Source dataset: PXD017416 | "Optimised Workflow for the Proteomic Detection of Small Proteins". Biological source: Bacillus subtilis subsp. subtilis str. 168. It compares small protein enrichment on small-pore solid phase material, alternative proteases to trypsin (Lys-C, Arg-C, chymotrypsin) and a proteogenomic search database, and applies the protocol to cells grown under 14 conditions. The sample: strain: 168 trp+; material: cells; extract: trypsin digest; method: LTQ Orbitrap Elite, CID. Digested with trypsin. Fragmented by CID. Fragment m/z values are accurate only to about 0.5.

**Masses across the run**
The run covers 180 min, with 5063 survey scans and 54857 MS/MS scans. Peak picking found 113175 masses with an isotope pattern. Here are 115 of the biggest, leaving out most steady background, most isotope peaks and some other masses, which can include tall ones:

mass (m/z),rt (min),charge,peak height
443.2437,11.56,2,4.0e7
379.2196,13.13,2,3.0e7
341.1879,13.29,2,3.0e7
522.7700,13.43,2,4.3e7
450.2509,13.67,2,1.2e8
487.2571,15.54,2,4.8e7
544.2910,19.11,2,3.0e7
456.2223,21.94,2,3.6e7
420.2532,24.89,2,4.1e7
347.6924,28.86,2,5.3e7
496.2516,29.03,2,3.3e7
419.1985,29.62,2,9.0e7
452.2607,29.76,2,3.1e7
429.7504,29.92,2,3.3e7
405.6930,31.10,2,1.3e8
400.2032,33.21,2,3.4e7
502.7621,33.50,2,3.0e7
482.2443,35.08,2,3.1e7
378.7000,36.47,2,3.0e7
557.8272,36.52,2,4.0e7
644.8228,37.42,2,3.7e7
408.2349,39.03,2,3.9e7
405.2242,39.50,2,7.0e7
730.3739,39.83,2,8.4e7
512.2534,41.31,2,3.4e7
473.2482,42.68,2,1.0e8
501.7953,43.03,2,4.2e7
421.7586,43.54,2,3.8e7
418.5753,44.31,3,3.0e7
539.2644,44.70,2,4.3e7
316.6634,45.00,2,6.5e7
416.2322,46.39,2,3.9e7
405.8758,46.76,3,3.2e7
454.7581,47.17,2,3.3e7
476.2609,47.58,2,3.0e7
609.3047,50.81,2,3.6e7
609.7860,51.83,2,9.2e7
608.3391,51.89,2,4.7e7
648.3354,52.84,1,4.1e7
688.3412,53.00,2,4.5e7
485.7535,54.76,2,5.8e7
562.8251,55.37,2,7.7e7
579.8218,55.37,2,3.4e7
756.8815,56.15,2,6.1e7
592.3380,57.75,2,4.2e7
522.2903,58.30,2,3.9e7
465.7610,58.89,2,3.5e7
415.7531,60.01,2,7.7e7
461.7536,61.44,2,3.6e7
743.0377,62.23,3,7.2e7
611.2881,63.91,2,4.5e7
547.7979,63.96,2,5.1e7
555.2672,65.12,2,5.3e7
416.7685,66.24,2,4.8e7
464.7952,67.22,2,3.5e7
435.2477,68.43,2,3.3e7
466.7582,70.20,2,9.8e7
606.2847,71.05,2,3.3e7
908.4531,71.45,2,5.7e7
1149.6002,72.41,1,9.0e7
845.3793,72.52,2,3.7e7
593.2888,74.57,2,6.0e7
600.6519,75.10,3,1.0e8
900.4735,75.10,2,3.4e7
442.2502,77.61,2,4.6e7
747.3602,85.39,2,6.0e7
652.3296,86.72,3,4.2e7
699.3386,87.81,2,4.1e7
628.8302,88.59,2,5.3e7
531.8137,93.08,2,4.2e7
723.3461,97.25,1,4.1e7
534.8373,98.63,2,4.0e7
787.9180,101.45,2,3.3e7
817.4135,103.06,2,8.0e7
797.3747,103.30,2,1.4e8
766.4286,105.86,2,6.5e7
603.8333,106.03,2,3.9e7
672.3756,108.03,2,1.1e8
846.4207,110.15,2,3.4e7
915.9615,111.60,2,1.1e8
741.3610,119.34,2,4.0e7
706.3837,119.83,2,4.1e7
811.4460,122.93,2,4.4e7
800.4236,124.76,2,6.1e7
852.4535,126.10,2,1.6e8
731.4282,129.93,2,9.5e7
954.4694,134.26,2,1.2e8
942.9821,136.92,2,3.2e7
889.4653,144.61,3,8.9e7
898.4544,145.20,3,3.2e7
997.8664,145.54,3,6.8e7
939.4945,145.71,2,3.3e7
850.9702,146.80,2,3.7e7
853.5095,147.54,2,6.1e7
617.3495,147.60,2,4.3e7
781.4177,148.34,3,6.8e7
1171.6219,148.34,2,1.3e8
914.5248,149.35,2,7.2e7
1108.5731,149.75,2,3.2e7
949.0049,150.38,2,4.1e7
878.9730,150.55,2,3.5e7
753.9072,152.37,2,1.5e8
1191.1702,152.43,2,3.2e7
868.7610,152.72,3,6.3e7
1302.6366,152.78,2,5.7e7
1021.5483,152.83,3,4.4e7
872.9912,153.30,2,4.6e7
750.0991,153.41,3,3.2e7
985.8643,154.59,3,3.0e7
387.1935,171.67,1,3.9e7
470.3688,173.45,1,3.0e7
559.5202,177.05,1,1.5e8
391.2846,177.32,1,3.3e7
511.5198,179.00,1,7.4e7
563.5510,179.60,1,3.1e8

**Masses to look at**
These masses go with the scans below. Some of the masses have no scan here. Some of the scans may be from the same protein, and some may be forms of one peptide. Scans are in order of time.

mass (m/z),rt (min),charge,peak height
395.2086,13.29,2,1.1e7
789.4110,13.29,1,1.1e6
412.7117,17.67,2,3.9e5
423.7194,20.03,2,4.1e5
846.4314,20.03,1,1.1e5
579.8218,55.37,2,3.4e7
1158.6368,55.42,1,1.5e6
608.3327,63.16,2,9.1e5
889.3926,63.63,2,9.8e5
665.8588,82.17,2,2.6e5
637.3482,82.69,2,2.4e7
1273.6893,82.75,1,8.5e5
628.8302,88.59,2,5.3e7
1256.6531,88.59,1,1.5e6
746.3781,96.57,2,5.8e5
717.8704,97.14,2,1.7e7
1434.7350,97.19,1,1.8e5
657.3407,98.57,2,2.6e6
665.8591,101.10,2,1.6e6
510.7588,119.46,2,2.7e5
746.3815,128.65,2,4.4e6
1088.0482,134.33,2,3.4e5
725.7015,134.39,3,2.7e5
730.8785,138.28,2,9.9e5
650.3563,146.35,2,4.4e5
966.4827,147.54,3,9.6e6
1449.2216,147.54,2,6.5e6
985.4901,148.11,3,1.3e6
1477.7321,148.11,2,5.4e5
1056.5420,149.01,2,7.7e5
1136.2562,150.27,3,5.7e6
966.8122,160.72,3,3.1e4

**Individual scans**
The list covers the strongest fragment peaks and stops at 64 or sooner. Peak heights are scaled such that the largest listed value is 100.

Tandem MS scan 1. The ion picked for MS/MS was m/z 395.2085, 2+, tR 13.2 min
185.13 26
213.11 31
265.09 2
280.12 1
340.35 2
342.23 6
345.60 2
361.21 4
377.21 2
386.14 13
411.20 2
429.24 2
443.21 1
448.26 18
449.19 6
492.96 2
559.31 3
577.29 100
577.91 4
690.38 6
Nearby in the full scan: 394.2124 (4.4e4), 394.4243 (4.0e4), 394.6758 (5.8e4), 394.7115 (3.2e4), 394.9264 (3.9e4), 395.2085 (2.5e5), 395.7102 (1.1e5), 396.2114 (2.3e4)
Candidate sequences:
1. VLESGER | secure
Assignments:
a2	185.13
b2	213.11
b3	342.23
y3	361.21
prec-H2O 2+	386.14
b4-H2O	411.20
b4	429.24
y4	448.26
y4 13C	449.19
y5-H2O	559.31
y5	577.29
y6	690.38

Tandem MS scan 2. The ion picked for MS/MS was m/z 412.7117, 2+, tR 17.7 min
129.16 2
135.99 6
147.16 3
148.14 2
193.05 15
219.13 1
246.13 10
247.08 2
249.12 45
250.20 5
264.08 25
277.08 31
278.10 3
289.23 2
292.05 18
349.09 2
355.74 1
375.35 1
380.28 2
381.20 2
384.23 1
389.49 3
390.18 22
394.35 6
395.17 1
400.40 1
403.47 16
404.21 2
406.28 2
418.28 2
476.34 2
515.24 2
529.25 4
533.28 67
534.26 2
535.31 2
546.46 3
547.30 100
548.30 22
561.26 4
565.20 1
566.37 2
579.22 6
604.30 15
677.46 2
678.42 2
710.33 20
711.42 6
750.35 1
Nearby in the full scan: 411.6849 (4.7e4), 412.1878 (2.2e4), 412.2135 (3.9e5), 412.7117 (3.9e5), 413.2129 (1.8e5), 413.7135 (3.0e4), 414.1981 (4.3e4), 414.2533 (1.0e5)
Candidate sequences:
1. (cam)-YAGTEVK | probable
Assignments:
Imm-Y	135.99
y1	147.16
a1	193.05
y2	246.13
a2	264.08
b2	292.05
prec-H2O 2+	403.47
y4	476.34
y5	533.28
y5 13C	534.26
b5-H2O	561.26
b5	579.22
y6	604.30

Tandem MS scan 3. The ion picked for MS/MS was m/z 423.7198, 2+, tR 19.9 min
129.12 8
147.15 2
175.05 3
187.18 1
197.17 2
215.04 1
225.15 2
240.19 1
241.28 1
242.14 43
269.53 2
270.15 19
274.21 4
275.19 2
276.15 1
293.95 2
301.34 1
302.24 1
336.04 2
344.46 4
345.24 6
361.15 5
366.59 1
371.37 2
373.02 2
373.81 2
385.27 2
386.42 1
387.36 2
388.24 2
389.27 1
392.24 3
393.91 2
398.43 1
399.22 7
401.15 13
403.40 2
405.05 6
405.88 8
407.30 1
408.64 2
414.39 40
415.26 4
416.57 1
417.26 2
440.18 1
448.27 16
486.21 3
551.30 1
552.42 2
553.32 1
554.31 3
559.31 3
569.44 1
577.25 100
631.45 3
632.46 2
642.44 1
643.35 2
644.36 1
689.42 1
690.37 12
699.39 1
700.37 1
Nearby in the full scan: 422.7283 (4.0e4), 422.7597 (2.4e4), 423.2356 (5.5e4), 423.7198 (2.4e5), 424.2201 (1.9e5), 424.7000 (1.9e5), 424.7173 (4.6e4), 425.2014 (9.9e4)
Against scan 1, the neutral mass is about 57.02 Da heavier. Recurring here: scan 1's y3, y4, y5 and y6. Shifted by that mass: scan 1's b2 to 270.15, b3 to 399.22, b4 to 486.21.
Candidate sequences:
1. (cam)-VLESGER | probable
Assignments:
a1	129.12
y1	175.05
a2	242.14
b2	270.15
y3	361.15
b3	399.22
prec-H2O 2+	414.39
y4	448.27
b4	486.21
y5-H2O	559.31
y5	577.25
y6	690.37

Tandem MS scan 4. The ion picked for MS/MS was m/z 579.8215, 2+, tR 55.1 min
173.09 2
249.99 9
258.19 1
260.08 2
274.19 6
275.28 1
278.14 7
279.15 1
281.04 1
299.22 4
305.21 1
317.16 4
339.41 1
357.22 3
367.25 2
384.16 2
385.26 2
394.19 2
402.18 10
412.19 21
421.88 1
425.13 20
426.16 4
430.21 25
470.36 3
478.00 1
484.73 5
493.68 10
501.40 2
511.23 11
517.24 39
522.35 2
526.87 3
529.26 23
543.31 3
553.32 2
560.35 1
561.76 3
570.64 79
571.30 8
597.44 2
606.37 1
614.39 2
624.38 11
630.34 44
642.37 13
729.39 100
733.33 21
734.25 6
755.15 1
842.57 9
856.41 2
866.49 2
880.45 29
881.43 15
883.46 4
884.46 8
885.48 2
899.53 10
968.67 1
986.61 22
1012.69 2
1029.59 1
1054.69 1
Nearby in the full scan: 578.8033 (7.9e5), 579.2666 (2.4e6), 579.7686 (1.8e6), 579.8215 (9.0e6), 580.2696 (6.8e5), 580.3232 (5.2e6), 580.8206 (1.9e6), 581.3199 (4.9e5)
Candidate sequences:
1. TASGIVLPDSAK | secure
Assignments:
b4-H2O	299.22
y3	305.21
b4	317.16
a5 or y4-H2O	402.18
b5-H2O	412.19
b5	430.21
y10-H2O 2+	484.73
y10 2+	493.68
b6-H2O	511.23
y5	517.24
b6	529.26
prec-H2O 2+	570.64
b7-H2O	624.38
y6	630.34
b7	642.37
y7	729.39
y8	842.57
y9	899.53
y10	986.61

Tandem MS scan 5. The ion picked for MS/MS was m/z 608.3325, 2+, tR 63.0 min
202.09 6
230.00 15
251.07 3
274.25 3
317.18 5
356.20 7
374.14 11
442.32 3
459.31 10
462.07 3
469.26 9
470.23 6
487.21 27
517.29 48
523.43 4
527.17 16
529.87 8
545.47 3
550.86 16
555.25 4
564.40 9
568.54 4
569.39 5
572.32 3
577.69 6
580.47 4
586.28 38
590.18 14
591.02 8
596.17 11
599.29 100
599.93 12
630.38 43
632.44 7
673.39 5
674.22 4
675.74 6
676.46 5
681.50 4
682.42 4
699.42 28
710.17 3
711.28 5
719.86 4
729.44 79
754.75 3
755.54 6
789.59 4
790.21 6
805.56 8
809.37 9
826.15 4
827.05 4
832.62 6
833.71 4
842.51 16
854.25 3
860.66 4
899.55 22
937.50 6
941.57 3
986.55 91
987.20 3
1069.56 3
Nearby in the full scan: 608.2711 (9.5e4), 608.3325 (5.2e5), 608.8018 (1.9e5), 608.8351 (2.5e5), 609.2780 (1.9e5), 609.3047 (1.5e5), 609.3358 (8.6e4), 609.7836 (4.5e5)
Against scan 4, this peptide measures about 57.02 Da heavier. Shared peaks include that scan's y5, y6, y7, y8, y9 and y10. Moved by the same mass: that scan's b4 to 374.14, b5 to 487.21, b6 to 586.28, b7 to 699.42.
Candidate sequences:
1. (cam)-TASGIVLPDSAK | uncertain
Assignments:
a2	202.09
b2	230.00
b3	317.18
b4-H2O	356.20
b4	374.14
a5	459.31
b5-H2O	469.26
b5	487.21
y5	517.29
b6	586.28
prec-H2O 2+	599.29
y6	630.38
b7-H2O	681.50
b7	699.42
y7	729.44
y8	842.51
y9	899.55
y10	986.55
b11	1069.56

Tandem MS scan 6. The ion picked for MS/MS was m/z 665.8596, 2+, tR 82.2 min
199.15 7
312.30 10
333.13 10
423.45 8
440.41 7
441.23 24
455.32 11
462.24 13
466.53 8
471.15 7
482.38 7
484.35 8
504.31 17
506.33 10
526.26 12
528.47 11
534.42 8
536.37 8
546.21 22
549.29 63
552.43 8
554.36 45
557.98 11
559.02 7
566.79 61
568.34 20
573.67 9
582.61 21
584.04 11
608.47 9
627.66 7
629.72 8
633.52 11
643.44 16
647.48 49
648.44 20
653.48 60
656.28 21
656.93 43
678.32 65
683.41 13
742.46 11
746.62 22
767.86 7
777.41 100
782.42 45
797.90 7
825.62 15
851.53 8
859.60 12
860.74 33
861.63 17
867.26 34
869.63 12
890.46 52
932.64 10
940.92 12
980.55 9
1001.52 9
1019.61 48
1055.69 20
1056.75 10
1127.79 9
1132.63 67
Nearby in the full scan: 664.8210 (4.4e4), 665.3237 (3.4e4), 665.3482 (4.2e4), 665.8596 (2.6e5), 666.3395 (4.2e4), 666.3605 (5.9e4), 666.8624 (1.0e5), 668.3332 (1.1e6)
Candidate sequences:
1. VVIELVESEE(cam)K | uncertain
2. VVIELVESE(cam)EK | outside chance
3. VVIELVESEEK(cam) | outside chance
The doubt is over which residue is modified.
Assignments for the first candidate:
b2	199.15
b3	312.30
y2	333.13
b4	441.23
y3	462.24
b5-H2O	536.37
y4	549.29
b5	554.36
y9 2+	566.79
b6	653.48
prec-H2O 2+	656.93
y5	678.32
y6	777.41
b7	782.42
b8-H2O	851.53
b8	869.63
y7	890.46
b9-H2O	980.55
y8-H2O	1001.52
y8	1019.61
y9	1132.63

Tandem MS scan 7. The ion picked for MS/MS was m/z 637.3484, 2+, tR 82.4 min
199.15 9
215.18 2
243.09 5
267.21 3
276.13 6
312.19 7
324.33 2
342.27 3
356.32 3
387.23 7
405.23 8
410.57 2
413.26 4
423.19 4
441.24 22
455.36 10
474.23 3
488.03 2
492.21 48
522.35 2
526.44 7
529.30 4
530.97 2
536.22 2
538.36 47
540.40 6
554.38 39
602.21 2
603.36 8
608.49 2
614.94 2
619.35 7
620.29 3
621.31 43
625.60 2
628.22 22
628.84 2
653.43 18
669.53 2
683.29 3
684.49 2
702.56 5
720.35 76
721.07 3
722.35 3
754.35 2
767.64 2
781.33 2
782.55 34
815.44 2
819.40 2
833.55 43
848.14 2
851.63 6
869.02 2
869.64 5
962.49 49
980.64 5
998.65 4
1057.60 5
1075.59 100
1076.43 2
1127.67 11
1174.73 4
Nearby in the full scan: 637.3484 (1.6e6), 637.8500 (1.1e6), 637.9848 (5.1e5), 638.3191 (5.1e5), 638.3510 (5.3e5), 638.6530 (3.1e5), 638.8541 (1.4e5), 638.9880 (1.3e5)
Candidate sequences:
1. VVIELVESEEK | secure
Assignments:
b2	199.15
y2	276.13
b3	312.19
y3-H2O	387.23
y3	405.23
a4	413.26
b4-H2O	423.19
b4	441.24
y4-H2O	474.23
y4	492.21
a5	526.44
y9 2+	538.36
b5	554.38
y5-H2O	603.36
y5	621.31
prec-H2O 2+	628.22
b6	653.43
y6	720.35
b7	782.55
y7-H2O	815.44
y7	833.55
b8-H2O	851.63
b8	869.64
y8	962.49
b9-H2O	980.64
b9	998.65
y9-H2O	1057.60
y9	1075.59
y9 13C	1076.43
b10	1127.67
y10	1174.73

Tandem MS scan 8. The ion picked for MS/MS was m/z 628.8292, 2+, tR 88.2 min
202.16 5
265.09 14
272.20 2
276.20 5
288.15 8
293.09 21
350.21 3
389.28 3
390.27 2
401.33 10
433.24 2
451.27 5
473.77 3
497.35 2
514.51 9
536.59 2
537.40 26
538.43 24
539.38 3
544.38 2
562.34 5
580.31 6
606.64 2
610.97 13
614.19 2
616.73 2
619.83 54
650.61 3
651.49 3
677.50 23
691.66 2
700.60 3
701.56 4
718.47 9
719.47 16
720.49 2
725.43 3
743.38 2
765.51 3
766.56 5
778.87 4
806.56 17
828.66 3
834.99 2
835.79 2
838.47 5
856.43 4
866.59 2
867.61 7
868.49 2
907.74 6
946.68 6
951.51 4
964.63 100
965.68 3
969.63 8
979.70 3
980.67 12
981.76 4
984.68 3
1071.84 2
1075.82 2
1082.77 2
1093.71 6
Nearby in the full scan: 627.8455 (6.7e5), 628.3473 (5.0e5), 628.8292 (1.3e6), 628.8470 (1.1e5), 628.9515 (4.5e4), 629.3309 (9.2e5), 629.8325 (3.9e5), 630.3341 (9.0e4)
Candidate sequences:
1. YEGTEYLILR | secure
Assignments:
a2	265.09
y2	288.15
b2	293.09
b3	350.21
y3	401.33
b4-H2O	433.24
b4	451.27
y4-NH3	497.35
y4	514.51
b5-H2O	562.34
b5	580.31
prec-H2O 2+	619.83
y5	677.50
b6-H2O	725.43
b6	743.38
y6	806.56
b7-H2O	838.47
b7	856.43
y7	907.74
y8-H2O	946.68
b8-H2O	951.51
y8	964.63
y8 13C	965.68
b8	969.63
b9	1082.77
y9	1093.71

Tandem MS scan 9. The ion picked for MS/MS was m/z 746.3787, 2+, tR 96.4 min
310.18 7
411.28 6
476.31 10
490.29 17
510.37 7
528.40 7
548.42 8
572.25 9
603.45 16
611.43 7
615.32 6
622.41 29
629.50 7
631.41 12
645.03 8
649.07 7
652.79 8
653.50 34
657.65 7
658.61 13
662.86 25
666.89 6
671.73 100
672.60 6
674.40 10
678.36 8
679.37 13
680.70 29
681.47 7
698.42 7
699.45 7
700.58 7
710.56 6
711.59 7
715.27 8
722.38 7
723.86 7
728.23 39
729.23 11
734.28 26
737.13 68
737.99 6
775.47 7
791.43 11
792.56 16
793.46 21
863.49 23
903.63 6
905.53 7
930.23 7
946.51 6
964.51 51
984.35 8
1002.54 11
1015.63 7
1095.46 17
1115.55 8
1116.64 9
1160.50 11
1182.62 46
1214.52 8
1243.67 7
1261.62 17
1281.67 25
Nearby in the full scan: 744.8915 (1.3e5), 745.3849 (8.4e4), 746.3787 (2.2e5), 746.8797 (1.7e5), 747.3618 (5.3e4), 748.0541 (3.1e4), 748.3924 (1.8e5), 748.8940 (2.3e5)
Candidate sequences: unknown

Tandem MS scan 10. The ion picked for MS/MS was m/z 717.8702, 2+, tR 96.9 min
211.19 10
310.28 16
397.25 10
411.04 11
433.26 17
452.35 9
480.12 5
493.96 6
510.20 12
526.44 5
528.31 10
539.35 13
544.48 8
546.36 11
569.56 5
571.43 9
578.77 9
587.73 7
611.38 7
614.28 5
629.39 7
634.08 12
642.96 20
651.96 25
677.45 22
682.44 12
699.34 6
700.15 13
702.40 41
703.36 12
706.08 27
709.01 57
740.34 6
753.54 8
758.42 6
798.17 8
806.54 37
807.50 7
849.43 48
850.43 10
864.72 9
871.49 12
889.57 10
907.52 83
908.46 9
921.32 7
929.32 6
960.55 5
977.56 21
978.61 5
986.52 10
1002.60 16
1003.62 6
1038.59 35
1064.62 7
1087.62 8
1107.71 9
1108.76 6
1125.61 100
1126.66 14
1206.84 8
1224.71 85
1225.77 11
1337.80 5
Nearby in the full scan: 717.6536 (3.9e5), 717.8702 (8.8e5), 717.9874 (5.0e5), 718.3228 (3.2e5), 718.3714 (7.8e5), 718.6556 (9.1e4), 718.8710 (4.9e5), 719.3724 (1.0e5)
Candidate sequences:
1. PLVSMTEMLNTAK | secure
Assignments:
b2	211.19
b3	310.28
b4	397.25
y4	433.26
b5	528.31
y5	546.36
b6-H2O	611.38
b6	629.39
y6	677.45
prec-H2O 2+	709.01
b7-H2O	740.34
b7	758.42
y7	806.54
y7 13C	807.50
b8-H2O	871.49
b8 or y8-H2O	889.57
y8	907.52
y8 13C	908.46
b9	1002.60
b9 13C	1003.62
y9	1038.59
y10	1125.61
y10 13C	1126.66
y11	1224.71
y11 13C	1225.77
y12	1337.80

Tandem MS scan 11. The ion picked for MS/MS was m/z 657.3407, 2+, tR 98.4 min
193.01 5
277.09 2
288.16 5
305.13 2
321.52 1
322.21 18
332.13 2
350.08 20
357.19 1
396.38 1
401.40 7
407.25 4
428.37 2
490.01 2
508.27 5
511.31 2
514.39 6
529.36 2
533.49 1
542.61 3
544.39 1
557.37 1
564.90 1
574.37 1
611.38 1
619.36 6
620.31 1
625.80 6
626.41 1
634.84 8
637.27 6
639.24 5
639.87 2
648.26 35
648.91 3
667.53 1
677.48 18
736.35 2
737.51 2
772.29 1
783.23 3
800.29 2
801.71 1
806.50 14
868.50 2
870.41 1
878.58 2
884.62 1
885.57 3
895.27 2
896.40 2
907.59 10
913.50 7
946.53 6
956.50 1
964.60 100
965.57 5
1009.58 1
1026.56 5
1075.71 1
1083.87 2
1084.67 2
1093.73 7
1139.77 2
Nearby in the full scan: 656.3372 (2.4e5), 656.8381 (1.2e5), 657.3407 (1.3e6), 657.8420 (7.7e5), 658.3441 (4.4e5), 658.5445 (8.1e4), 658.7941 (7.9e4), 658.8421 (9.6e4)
Compared with scan 8, the neutral mass is about 57.02 Da heavier. Shared peaks include scan 8's y2, y3, y4, y5, y6, y7, y8 and y9. Shifted by that mass: that scan's b2 to 350.08, b3 to 407.25, b4 to 508.27, b5 to 637.27, b7 to 913.50.
Candidate sequences:
1. (cam)-YEGTEYLILR | favoured
Assignments:
a1	193.01
y2	288.16
a2	322.21
b2	350.08
y3	401.40
b3	407.25
b4	508.27
y4	514.39
b5-H2O	619.36
b5-H2O 13C	620.31
b5	637.27
prec-H2O 2+	648.26
y5	677.48
y6	806.50
b7-NH3	896.40
y7	907.59
b7	913.50
y8-H2O	946.53
y8	964.60
y8 13C	965.57
b8	1026.56
y9	1093.73

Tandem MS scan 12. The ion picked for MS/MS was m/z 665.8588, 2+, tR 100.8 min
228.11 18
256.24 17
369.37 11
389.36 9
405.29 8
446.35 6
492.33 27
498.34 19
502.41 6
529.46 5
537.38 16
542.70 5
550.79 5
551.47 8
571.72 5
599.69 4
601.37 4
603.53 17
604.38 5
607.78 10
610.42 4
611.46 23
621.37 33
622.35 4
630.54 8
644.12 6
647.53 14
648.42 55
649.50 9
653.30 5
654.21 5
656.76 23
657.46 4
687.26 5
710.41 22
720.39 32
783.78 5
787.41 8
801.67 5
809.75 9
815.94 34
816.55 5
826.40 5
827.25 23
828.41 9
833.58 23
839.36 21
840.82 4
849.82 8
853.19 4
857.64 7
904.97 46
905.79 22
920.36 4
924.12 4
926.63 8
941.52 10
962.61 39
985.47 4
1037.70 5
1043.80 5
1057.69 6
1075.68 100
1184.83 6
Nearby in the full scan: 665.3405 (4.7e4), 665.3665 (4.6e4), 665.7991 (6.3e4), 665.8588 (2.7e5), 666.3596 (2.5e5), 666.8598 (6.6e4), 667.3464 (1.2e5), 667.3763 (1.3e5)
Compared with scan 7, this peptide measures about 57.02 Da heavier. Shared peaks include scan 7's y3, y4, y5, y6, y7, y8 and y9. Shifted by that mass: that scan's b2 to 256.24, b3 to 369.37, b4 to 498.34, b5 to 611.46, b6 to 710.41.
Candidate sequences:
1. (cam)-VVIELVESEEK | favoured
Assignments:
a2	228.11
b2	256.24
b3	369.37
y3	405.29
y4	492.33
b4	498.34
b5	611.46
y5	621.37
y5 13C	622.35
prec-H2O 2+	656.76
b6	710.41
y6	720.39
y7-NH3	816.55
y7	833.58
b8	926.63
y8	962.61
b9-H2O	1037.70
y9-H2O	1057.69
y9	1075.68
b10	1184.83

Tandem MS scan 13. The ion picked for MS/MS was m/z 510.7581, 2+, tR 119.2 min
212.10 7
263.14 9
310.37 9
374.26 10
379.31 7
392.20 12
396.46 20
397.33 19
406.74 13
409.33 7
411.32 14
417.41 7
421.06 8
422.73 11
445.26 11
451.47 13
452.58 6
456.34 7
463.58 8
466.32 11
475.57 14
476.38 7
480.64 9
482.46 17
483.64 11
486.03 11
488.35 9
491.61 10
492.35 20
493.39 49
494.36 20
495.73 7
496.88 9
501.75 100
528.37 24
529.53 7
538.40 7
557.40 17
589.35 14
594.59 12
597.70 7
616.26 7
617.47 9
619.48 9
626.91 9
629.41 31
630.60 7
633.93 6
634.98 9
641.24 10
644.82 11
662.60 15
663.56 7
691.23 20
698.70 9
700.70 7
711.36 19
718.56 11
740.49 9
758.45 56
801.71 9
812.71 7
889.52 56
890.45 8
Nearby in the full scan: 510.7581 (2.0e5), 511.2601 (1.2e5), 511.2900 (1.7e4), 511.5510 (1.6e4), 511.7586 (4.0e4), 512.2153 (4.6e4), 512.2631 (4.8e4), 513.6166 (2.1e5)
Compared with scan 10, the neutral mass is about 414.22 Da lighter. Shared peaks include scan 10's b3, b5, b6 and b7. Shifted by that mass: that scan's y6 to 263.14 (y2 here), y7 to 392.20 (y3 here), y8 to 493.39 (y4 here), y10 to 711.36 (y6 here).
Candidate sequences:
1. PLVSMTEML | secure
Assignments:
y2	263.14
b3	310.37
y3-H2O	374.26
b4-H2O	379.31
y3	392.20
y4	493.39
y4 13C	494.36
prec-H2O 2+	501.75
b5	528.37
b5 13C	529.53
b6	629.41
b6 13C	630.60
y6	711.36
b7-H2O	740.49
b7	758.45
b8	889.52
b8 13C	890.45

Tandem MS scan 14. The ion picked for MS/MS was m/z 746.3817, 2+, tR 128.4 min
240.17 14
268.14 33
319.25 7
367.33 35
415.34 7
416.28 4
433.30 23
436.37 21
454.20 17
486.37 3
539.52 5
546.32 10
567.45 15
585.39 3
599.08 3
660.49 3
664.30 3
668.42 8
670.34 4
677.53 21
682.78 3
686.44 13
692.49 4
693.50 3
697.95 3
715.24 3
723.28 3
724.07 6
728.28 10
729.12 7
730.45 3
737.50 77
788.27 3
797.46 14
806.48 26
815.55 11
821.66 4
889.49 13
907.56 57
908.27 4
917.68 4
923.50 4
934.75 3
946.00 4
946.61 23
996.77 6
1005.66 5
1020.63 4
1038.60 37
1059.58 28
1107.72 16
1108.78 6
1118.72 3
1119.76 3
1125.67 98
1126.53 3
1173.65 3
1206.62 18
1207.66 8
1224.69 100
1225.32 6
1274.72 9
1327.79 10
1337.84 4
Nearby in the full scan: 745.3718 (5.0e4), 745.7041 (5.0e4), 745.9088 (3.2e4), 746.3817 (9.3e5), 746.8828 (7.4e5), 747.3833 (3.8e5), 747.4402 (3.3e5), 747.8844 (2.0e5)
Against scan 10, the neutral mass is about 57.02 Da heavier. Shared peaks include that scan's y5, y6, y7, y8, y9, y10, y11 and y12. Moved by the same mass: that scan's b2 to 268.14, b3 to 367.33, b5 to 585.39, b6 to 686.44, b7 to 815.55.
Candidate sequences:
1. (cam)-PLVSMTEMLNTAK | favoured
Assignments:
a2	240.17
b2	268.14
y3	319.25
b3	367.33
y4-H2O	415.34
y4	433.30
b4-H2O	436.37
y8 2+ or b4	454.20
y5	546.32
b5-H2O	567.45
b5	585.39
b6-H2O	668.42
y6	677.53
b6	686.44
prec-H2O 2+	737.50
b7-H2O	797.46
y7	806.48
b7	815.55
y8-H2O	889.49
y8	907.56
b8	946.61
y9-H2O	1020.63
y9	1038.60
b9	1059.58
y10	1125.67
y10 13C	1126.53
b10	1173.65
y11-H2O	1206.62
y11	1224.69
b11	1274.72
b12-H2O	1327.79
y12	1337.84

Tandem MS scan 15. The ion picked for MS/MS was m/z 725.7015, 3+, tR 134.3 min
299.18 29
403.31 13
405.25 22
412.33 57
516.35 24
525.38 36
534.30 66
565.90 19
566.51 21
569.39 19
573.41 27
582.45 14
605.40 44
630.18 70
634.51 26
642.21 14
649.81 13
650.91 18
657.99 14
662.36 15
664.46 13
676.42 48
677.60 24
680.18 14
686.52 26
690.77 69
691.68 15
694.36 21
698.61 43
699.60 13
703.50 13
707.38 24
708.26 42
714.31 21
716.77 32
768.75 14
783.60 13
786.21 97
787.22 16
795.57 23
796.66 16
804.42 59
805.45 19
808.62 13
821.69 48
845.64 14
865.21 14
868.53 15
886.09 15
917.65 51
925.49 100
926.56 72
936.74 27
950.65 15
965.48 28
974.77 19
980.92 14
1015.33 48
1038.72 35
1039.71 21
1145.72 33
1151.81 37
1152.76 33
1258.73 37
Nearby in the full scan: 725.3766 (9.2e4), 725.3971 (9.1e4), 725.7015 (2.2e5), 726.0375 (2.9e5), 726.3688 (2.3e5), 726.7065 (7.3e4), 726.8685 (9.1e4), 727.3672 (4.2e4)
Candidate sequences:
1. NLNNLEFTQAILQAAEEEK | secure
Assignments:
y3	405.25
y4	534.30
b5	569.39
b10 2+	573.41
y5	605.40
b11 2+	630.18
y6	676.42
y6 13C	677.60
b12 2+	686.52
b14 2+	786.21
y7	804.42
y7 13C	805.45
b15 2+	821.69
b7	845.64
b16 2+	886.09
y8 or y16 2+	917.65
b17 2+	950.65
y17 2+	974.77
b18 2+	1015.33
b10	1145.72
b11	1258.73

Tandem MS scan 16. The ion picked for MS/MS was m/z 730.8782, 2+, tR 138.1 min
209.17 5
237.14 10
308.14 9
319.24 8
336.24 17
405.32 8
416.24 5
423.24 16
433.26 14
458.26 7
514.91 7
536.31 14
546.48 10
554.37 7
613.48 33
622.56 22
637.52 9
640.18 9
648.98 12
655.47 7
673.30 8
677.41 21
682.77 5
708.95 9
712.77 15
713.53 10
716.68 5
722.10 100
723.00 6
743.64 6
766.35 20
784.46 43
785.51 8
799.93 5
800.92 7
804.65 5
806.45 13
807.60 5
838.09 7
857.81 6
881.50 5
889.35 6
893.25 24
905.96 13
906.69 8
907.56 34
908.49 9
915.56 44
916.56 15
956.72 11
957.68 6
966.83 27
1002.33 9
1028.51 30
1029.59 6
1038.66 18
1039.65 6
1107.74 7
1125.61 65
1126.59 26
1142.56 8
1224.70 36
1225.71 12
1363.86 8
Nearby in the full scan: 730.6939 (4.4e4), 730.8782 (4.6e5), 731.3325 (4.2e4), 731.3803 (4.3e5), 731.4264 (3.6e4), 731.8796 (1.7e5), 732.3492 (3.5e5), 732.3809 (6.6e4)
Candidate sequences: unassigned

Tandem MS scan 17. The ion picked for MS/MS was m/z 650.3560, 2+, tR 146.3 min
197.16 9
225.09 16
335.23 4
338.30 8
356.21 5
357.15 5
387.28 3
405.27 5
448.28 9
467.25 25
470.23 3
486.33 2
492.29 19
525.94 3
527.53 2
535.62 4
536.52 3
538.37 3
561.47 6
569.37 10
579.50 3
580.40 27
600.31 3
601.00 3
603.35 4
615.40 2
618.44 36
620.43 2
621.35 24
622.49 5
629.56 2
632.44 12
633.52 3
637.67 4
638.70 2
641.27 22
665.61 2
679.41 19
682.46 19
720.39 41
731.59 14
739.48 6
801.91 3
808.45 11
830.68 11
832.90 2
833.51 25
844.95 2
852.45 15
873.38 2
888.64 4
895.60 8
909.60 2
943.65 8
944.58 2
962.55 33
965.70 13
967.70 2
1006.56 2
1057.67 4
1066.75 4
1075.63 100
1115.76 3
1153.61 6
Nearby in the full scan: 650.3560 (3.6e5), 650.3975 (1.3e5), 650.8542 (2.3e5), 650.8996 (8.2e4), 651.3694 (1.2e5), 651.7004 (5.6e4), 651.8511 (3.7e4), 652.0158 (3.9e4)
Compared with scan 7, the neutral mass is about 26.02 Da heavier. Recurring here: that scan's y3, y4, y5, y6, y7, y8, y9 and y9 2+. Shifted by that mass: scan 7's b2 to 225.09, b3 to 338.30, b4 to 467.25, b5 to 580.40, b6 to 679.41.
Candidate sequences:
1. (+26)-VVIELVESEEK | favoured
Assignments:
a2	197.16
b2	225.09
b3	338.30
y3-H2O	387.28
y3	405.27
b4	467.25
y4	492.29
y9 2+	538.37
b5	580.40
y5-H2O	603.35
y5	621.35
y5 13C	622.49
prec-H2O 2+	641.27
b6	679.41
y6	720.39
b7	808.45
y7	833.51
b8	895.60
y8	962.55
b9-H2O	1006.56
y9-H2O	1057.67
y9	1075.63
b10	1153.61

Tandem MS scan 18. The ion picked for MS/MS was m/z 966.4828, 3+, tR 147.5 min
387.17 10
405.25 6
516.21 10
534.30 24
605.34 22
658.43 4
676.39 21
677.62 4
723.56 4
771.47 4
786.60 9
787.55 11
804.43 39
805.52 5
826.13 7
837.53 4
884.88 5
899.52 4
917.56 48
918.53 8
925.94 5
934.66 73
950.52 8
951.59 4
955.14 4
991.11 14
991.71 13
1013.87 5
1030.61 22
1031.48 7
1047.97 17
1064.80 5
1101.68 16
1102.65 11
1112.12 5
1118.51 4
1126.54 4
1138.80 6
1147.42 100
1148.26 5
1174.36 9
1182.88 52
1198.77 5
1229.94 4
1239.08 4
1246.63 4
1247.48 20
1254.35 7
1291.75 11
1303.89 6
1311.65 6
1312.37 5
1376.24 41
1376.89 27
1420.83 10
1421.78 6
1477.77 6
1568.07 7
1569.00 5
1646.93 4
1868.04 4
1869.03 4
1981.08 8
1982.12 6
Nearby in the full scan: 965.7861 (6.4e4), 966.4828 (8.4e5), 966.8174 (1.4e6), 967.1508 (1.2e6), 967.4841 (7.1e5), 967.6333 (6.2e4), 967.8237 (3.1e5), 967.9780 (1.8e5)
Relative to scan 15, the neutral mass is about 722.34 Da heavier. The peaks in common include scan 15's y3, y4, y5, y6 and y7. Shifted by that mass, divided by the ion's charge: that scan's b5 to 1291.75 (b12 here), b10 to 1868.04 (b17 here), b10 2+ to 934.66 (b17 2+ here), b11 to 1981.08 (b18 here), b11 2+ to 991.11 (b18 2+ here).
Candidate sequences:
1. GYAVGQFNLNNLEFTQAILQAAEEEK | secure
Assignments:
y3-H2O	387.17
y3	405.25
y4-H2O or y9 2+	516.21
y4	534.30
y5	605.34
y6-H2O	658.43
y6	676.39
y7	804.43
y7 13C	805.52
b15-H2O 2+	826.13
b8	837.53
y8	917.56
y8 13C	918.53
b17 2+	934.66
b9	950.52
b9 13C	951.59
b18 2+	991.11
y9	1030.61
y9 13C	1031.48
b19 2+	1047.97
y10	1101.68
y10 13C	1102.65
b21 2+	1147.42
b22 2+	1182.88
b23 2+	1247.48
y22 2+	1254.35
b12	1291.75
y23 2+	1303.89
b24 2+	1311.65
b25 2+	1376.24
b13 or y25 2+	1420.83
y13	1477.77
b17	1868.04
b17 13C	1869.03
b18	1981.08
b18 13C	1982.12

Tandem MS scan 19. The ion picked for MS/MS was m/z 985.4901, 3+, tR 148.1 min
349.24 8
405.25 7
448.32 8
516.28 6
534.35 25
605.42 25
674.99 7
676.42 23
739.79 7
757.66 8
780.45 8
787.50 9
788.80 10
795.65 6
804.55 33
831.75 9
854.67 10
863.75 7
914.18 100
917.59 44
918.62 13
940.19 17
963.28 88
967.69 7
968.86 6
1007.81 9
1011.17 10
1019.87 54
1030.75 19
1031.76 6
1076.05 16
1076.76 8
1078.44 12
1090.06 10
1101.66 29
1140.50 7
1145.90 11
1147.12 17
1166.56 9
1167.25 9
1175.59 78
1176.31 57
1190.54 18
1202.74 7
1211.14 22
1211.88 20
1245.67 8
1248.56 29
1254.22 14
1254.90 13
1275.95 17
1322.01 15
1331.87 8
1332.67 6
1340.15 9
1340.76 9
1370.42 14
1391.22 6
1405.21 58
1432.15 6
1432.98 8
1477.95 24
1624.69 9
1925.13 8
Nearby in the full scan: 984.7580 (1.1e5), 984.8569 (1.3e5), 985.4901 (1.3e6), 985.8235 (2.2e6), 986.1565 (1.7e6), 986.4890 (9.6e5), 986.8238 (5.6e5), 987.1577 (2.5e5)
Relative to scan 18, this peptide measures about 57.02 Da heavier. The peaks in common include scan 18's y4, y5, y6, y7, y8, y9, y10 and y22 2+. Moved by the same mass, divided by the ion's charge: that scan's b9 to 1007.81, b17 to 1925.13, b17 2+ to 963.28, b18 2+ to 1019.87, b19 2+ to 1076.05.
Candidate sequences:
1. (cam)-GYAVGQFNLNNLEFTQAILQAAEEEK | favoured
Assignments:
b3	349.24
y3	405.25
b4	448.32
y4	534.35
y5	605.42
b12 2+	674.99
y6	676.42
b7	780.45
y7-NH3	787.50
y7	804.55
b15-H2O 2+	854.67
b15 2+	863.75
y8	917.59
y8 13C	918.62
b17 2+	963.28
b9	1007.81
b18 2+	1019.87
y9	1030.75
y9 13C	1031.76
b19 2+	1076.05
y10	1101.66
b20 2+	1140.50
b21 2+	1175.59
b22 2+	1211.14
y22 2+	1254.22
b23 2+	1275.95
b24 2+	1340.15
y13 or b13	1477.95
b14	1624.69
b17	1925.13

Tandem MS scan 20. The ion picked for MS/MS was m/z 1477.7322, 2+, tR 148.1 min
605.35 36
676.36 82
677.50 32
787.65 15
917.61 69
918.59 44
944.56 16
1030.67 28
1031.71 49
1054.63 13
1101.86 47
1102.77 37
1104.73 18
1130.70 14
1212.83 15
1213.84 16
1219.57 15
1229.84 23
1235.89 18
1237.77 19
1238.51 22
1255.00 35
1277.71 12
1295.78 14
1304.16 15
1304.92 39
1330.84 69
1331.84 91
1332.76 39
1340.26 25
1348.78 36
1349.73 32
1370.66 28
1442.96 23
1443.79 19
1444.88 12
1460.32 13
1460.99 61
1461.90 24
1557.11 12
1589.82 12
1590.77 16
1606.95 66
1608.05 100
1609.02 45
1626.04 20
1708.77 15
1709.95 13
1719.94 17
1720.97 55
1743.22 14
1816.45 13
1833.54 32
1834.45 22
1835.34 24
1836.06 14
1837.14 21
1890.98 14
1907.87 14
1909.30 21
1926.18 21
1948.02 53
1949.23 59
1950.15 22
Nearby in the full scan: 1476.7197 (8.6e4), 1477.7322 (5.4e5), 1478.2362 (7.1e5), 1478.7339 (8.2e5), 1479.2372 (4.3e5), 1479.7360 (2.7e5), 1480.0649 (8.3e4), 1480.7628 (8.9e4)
Candidate sequences: no confident match

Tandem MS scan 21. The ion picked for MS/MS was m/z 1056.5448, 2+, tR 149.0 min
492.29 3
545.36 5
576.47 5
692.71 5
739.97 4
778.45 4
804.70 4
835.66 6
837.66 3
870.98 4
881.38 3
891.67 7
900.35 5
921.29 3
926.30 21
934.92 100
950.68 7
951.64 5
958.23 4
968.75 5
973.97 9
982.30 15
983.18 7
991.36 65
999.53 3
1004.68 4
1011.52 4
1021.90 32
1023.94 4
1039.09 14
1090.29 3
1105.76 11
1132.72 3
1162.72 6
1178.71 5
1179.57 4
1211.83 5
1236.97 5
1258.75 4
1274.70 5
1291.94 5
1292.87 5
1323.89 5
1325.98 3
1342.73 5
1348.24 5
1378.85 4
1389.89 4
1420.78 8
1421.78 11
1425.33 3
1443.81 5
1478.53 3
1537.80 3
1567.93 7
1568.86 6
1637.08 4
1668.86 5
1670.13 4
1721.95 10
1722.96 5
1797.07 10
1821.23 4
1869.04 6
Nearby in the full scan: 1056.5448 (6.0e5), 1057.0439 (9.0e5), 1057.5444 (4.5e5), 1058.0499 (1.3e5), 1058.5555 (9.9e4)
Against scan 18, this peptide measures about 785.35 Da lighter. Recurring here: that scan's b8, b9 and b12. Shifted by that mass: that scan's y13 to 692.71 (y6 here).
Candidate sequences:
1. GYAVGQFNLNNLEFTQAIL | secure
Assignments:
y5	545.36
b6	576.47
y6	692.71
y7-NH3	804.70
b8	837.66
y8	934.92
b9	950.68
b9 13C	951.64
y10	1162.72
b11	1178.71
b11 13C	1179.57
y11-NH3	1258.75
b12-NH3	1274.70
b12	1291.94
b12 13C	1292.87
y12	1389.89
b13	1420.78
b14	1567.93
b14 13C	1568.86
b15	1668.86
y15	1721.95
y15 13C	1722.96
b16	1797.07
y16	1821.23

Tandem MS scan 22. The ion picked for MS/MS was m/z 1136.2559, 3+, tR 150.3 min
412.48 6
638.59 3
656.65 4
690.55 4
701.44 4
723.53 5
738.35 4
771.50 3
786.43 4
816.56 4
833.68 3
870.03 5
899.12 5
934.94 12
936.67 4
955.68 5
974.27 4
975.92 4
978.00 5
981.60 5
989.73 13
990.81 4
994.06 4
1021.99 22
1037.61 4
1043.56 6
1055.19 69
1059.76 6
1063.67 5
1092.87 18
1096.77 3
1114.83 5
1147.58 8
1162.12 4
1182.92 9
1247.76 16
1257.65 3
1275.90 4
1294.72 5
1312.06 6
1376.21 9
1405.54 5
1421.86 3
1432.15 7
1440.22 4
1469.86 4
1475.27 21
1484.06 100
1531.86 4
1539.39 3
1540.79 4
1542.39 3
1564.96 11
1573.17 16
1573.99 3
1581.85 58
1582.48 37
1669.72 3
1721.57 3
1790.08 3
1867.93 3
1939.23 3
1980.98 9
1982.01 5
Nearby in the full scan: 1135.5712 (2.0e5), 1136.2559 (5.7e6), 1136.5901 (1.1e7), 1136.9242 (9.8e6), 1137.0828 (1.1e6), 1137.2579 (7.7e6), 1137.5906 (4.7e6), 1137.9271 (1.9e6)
Relative to scan 18, the neutral mass is about 509.32 Da heavier. Recurring here: that scan's b17, b17 2+, b18, b22 2+ and b25 2+. Shifted by that mass: scan 18's y4 to 1043.56 (y9 here).
Candidate sequences:
1. GYAVGQFNLNNLEFTQAILQAAEEEKSPVIL | probable
Assignments:
b7	723.53
y16 2+	870.03
b16 2+	899.12
b17 2+	934.94
y18 2+	994.06
y9	1043.56
b22 2+	1182.92
b25 2+	1376.21
b26 2+	1440.22
b27 2+	1484.06
b29-H2O 2+ or b29-NH3 2+	1573.17
b29 2+	1581.85
b17	1867.93
b18	1980.98
b18 13C	1982.01

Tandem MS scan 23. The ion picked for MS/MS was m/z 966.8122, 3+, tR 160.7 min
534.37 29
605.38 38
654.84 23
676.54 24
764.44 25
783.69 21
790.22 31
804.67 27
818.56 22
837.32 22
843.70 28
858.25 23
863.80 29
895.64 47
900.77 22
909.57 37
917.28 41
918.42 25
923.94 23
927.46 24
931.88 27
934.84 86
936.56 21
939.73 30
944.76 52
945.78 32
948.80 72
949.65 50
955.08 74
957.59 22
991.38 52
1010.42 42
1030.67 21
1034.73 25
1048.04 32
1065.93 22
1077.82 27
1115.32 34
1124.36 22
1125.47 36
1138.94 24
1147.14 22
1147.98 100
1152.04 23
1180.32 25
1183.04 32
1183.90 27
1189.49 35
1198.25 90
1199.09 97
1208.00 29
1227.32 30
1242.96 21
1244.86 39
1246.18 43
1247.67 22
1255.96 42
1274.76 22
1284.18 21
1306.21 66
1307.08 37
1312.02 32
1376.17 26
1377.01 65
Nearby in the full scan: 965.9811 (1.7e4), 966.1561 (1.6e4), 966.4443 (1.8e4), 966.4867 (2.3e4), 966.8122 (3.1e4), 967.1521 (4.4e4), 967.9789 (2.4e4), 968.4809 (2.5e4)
Candidate sequences:
1. GYAVGQFNLNN(deam)LEFTQAILQAAEEEK | outside chance
2. GYAVGQFNLN(deam)NLEFTQAILQAAEEEK | outside chance
3. GYAVGQFNLNNLEFTQ(deam)AILQAAEEEK | outside chance
4. GYAVGQFN(deam)LNNLEFTQAILQAAEEEK | outside chance
The doubt is over which residue is modified.
Assignments for the first candidate:
y4	534.37
y5	605.38
y6	676.54
b8	837.32
y8	917.28
y8 13C	918.42
b17 2+	934.84
b18 2+	991.38
y9	1030.67
b19 2+	1048.04
b21 2+	1147.98
b22 2+	1183.04
b23 2+	1247.67
b24 2+	1312.02
b25 2+	1377.01

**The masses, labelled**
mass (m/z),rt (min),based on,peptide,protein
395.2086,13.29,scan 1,VLESGER,groES
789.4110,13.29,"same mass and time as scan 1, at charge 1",VLESGER,groES
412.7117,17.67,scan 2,(cam)-YAGTEVK,groES
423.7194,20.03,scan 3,(cam)-VLESGER,groES
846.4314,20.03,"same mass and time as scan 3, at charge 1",(cam)-VLESGER,groES
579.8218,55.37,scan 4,TASGIVLPDSAK,groES
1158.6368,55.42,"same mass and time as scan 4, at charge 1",TASGIVLPDSAK,groES
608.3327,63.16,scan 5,(cam)-TASGIVLPDSAK (uncertain),"groES, if the peptide is right"
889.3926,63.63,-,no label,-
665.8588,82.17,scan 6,VVIELVESEE(cam)K (only a guess),"groES, if the peptide is right"
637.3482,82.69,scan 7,VVIELVESEEK,groES
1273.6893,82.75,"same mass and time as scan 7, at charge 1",VVIELVESEEK,groES
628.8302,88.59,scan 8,YEGTEYLILR,groES
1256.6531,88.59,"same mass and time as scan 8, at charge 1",YEGTEYLILR,groES
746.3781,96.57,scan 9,no label,-
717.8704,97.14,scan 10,PLVSMTEMLNTAK,fbaA
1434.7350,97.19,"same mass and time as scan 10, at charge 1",PLVSMTEMLNTAK,fbaA
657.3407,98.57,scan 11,(cam)-YEGTEYLILR (uncertain),"groES, if the peptide is right"
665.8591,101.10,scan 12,(cam)-VVIELVESEEK (uncertain),"groES, if the peptide is right"
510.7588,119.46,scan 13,PLVSMTEML,fbaA
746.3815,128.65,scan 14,(cam)-PLVSMTEMLNTAK (uncertain),"fbaA, if the peptide is right"
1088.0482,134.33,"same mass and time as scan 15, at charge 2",NLNNLEFTQAILQAAEEEK,fbaA
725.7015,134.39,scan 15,NLNNLEFTQAILQAAEEEK,fbaA
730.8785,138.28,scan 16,no label,-
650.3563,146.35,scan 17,(+26)-VVIELVESEEK (uncertain),"groES, if the peptide is right"
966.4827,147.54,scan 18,GYAVGQFNLNNLEFTQAILQAAEEEK,fbaA
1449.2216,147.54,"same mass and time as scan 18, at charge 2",GYAVGQFNLNNLEFTQAILQAAEEEK,fbaA
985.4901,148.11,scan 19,(cam)-GYAVGQFNLNNLEFTQAILQAAEEEK (uncertain),"fbaA, if the peptide is right"
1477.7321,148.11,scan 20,no label,-
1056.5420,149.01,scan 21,GYAVGQFNLNNLEFTQAIL,fbaA
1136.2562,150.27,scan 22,GYAVGQFNLNNLEFTQAILQAAEEEKSPVIL,fbaA
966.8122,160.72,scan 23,GYAVGQFNLNN(deam)LEFTQAILQAAEEEK (only a guess),"fbaA, if the peptide is right"

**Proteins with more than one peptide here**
- Scans 1, 2, 3, 4, 7 and 8: 5 peptides of Co-chaperonin GroES (groES, P28599). These scans cover residues 9-31, 47-53 and 69-85 of its 94 residues. Scans 5, 6, 11, 12 and 17 may belong here too.
- Scans 10, 13, 15, 18, 21 and 22: 6 peptides of Probable fructose-bisphosphate aldolase (fbaA, P13243). These scans cover residues 2-14 and 17-47 of its 285 residues. Scans 14, 19 and 23 may belong here too.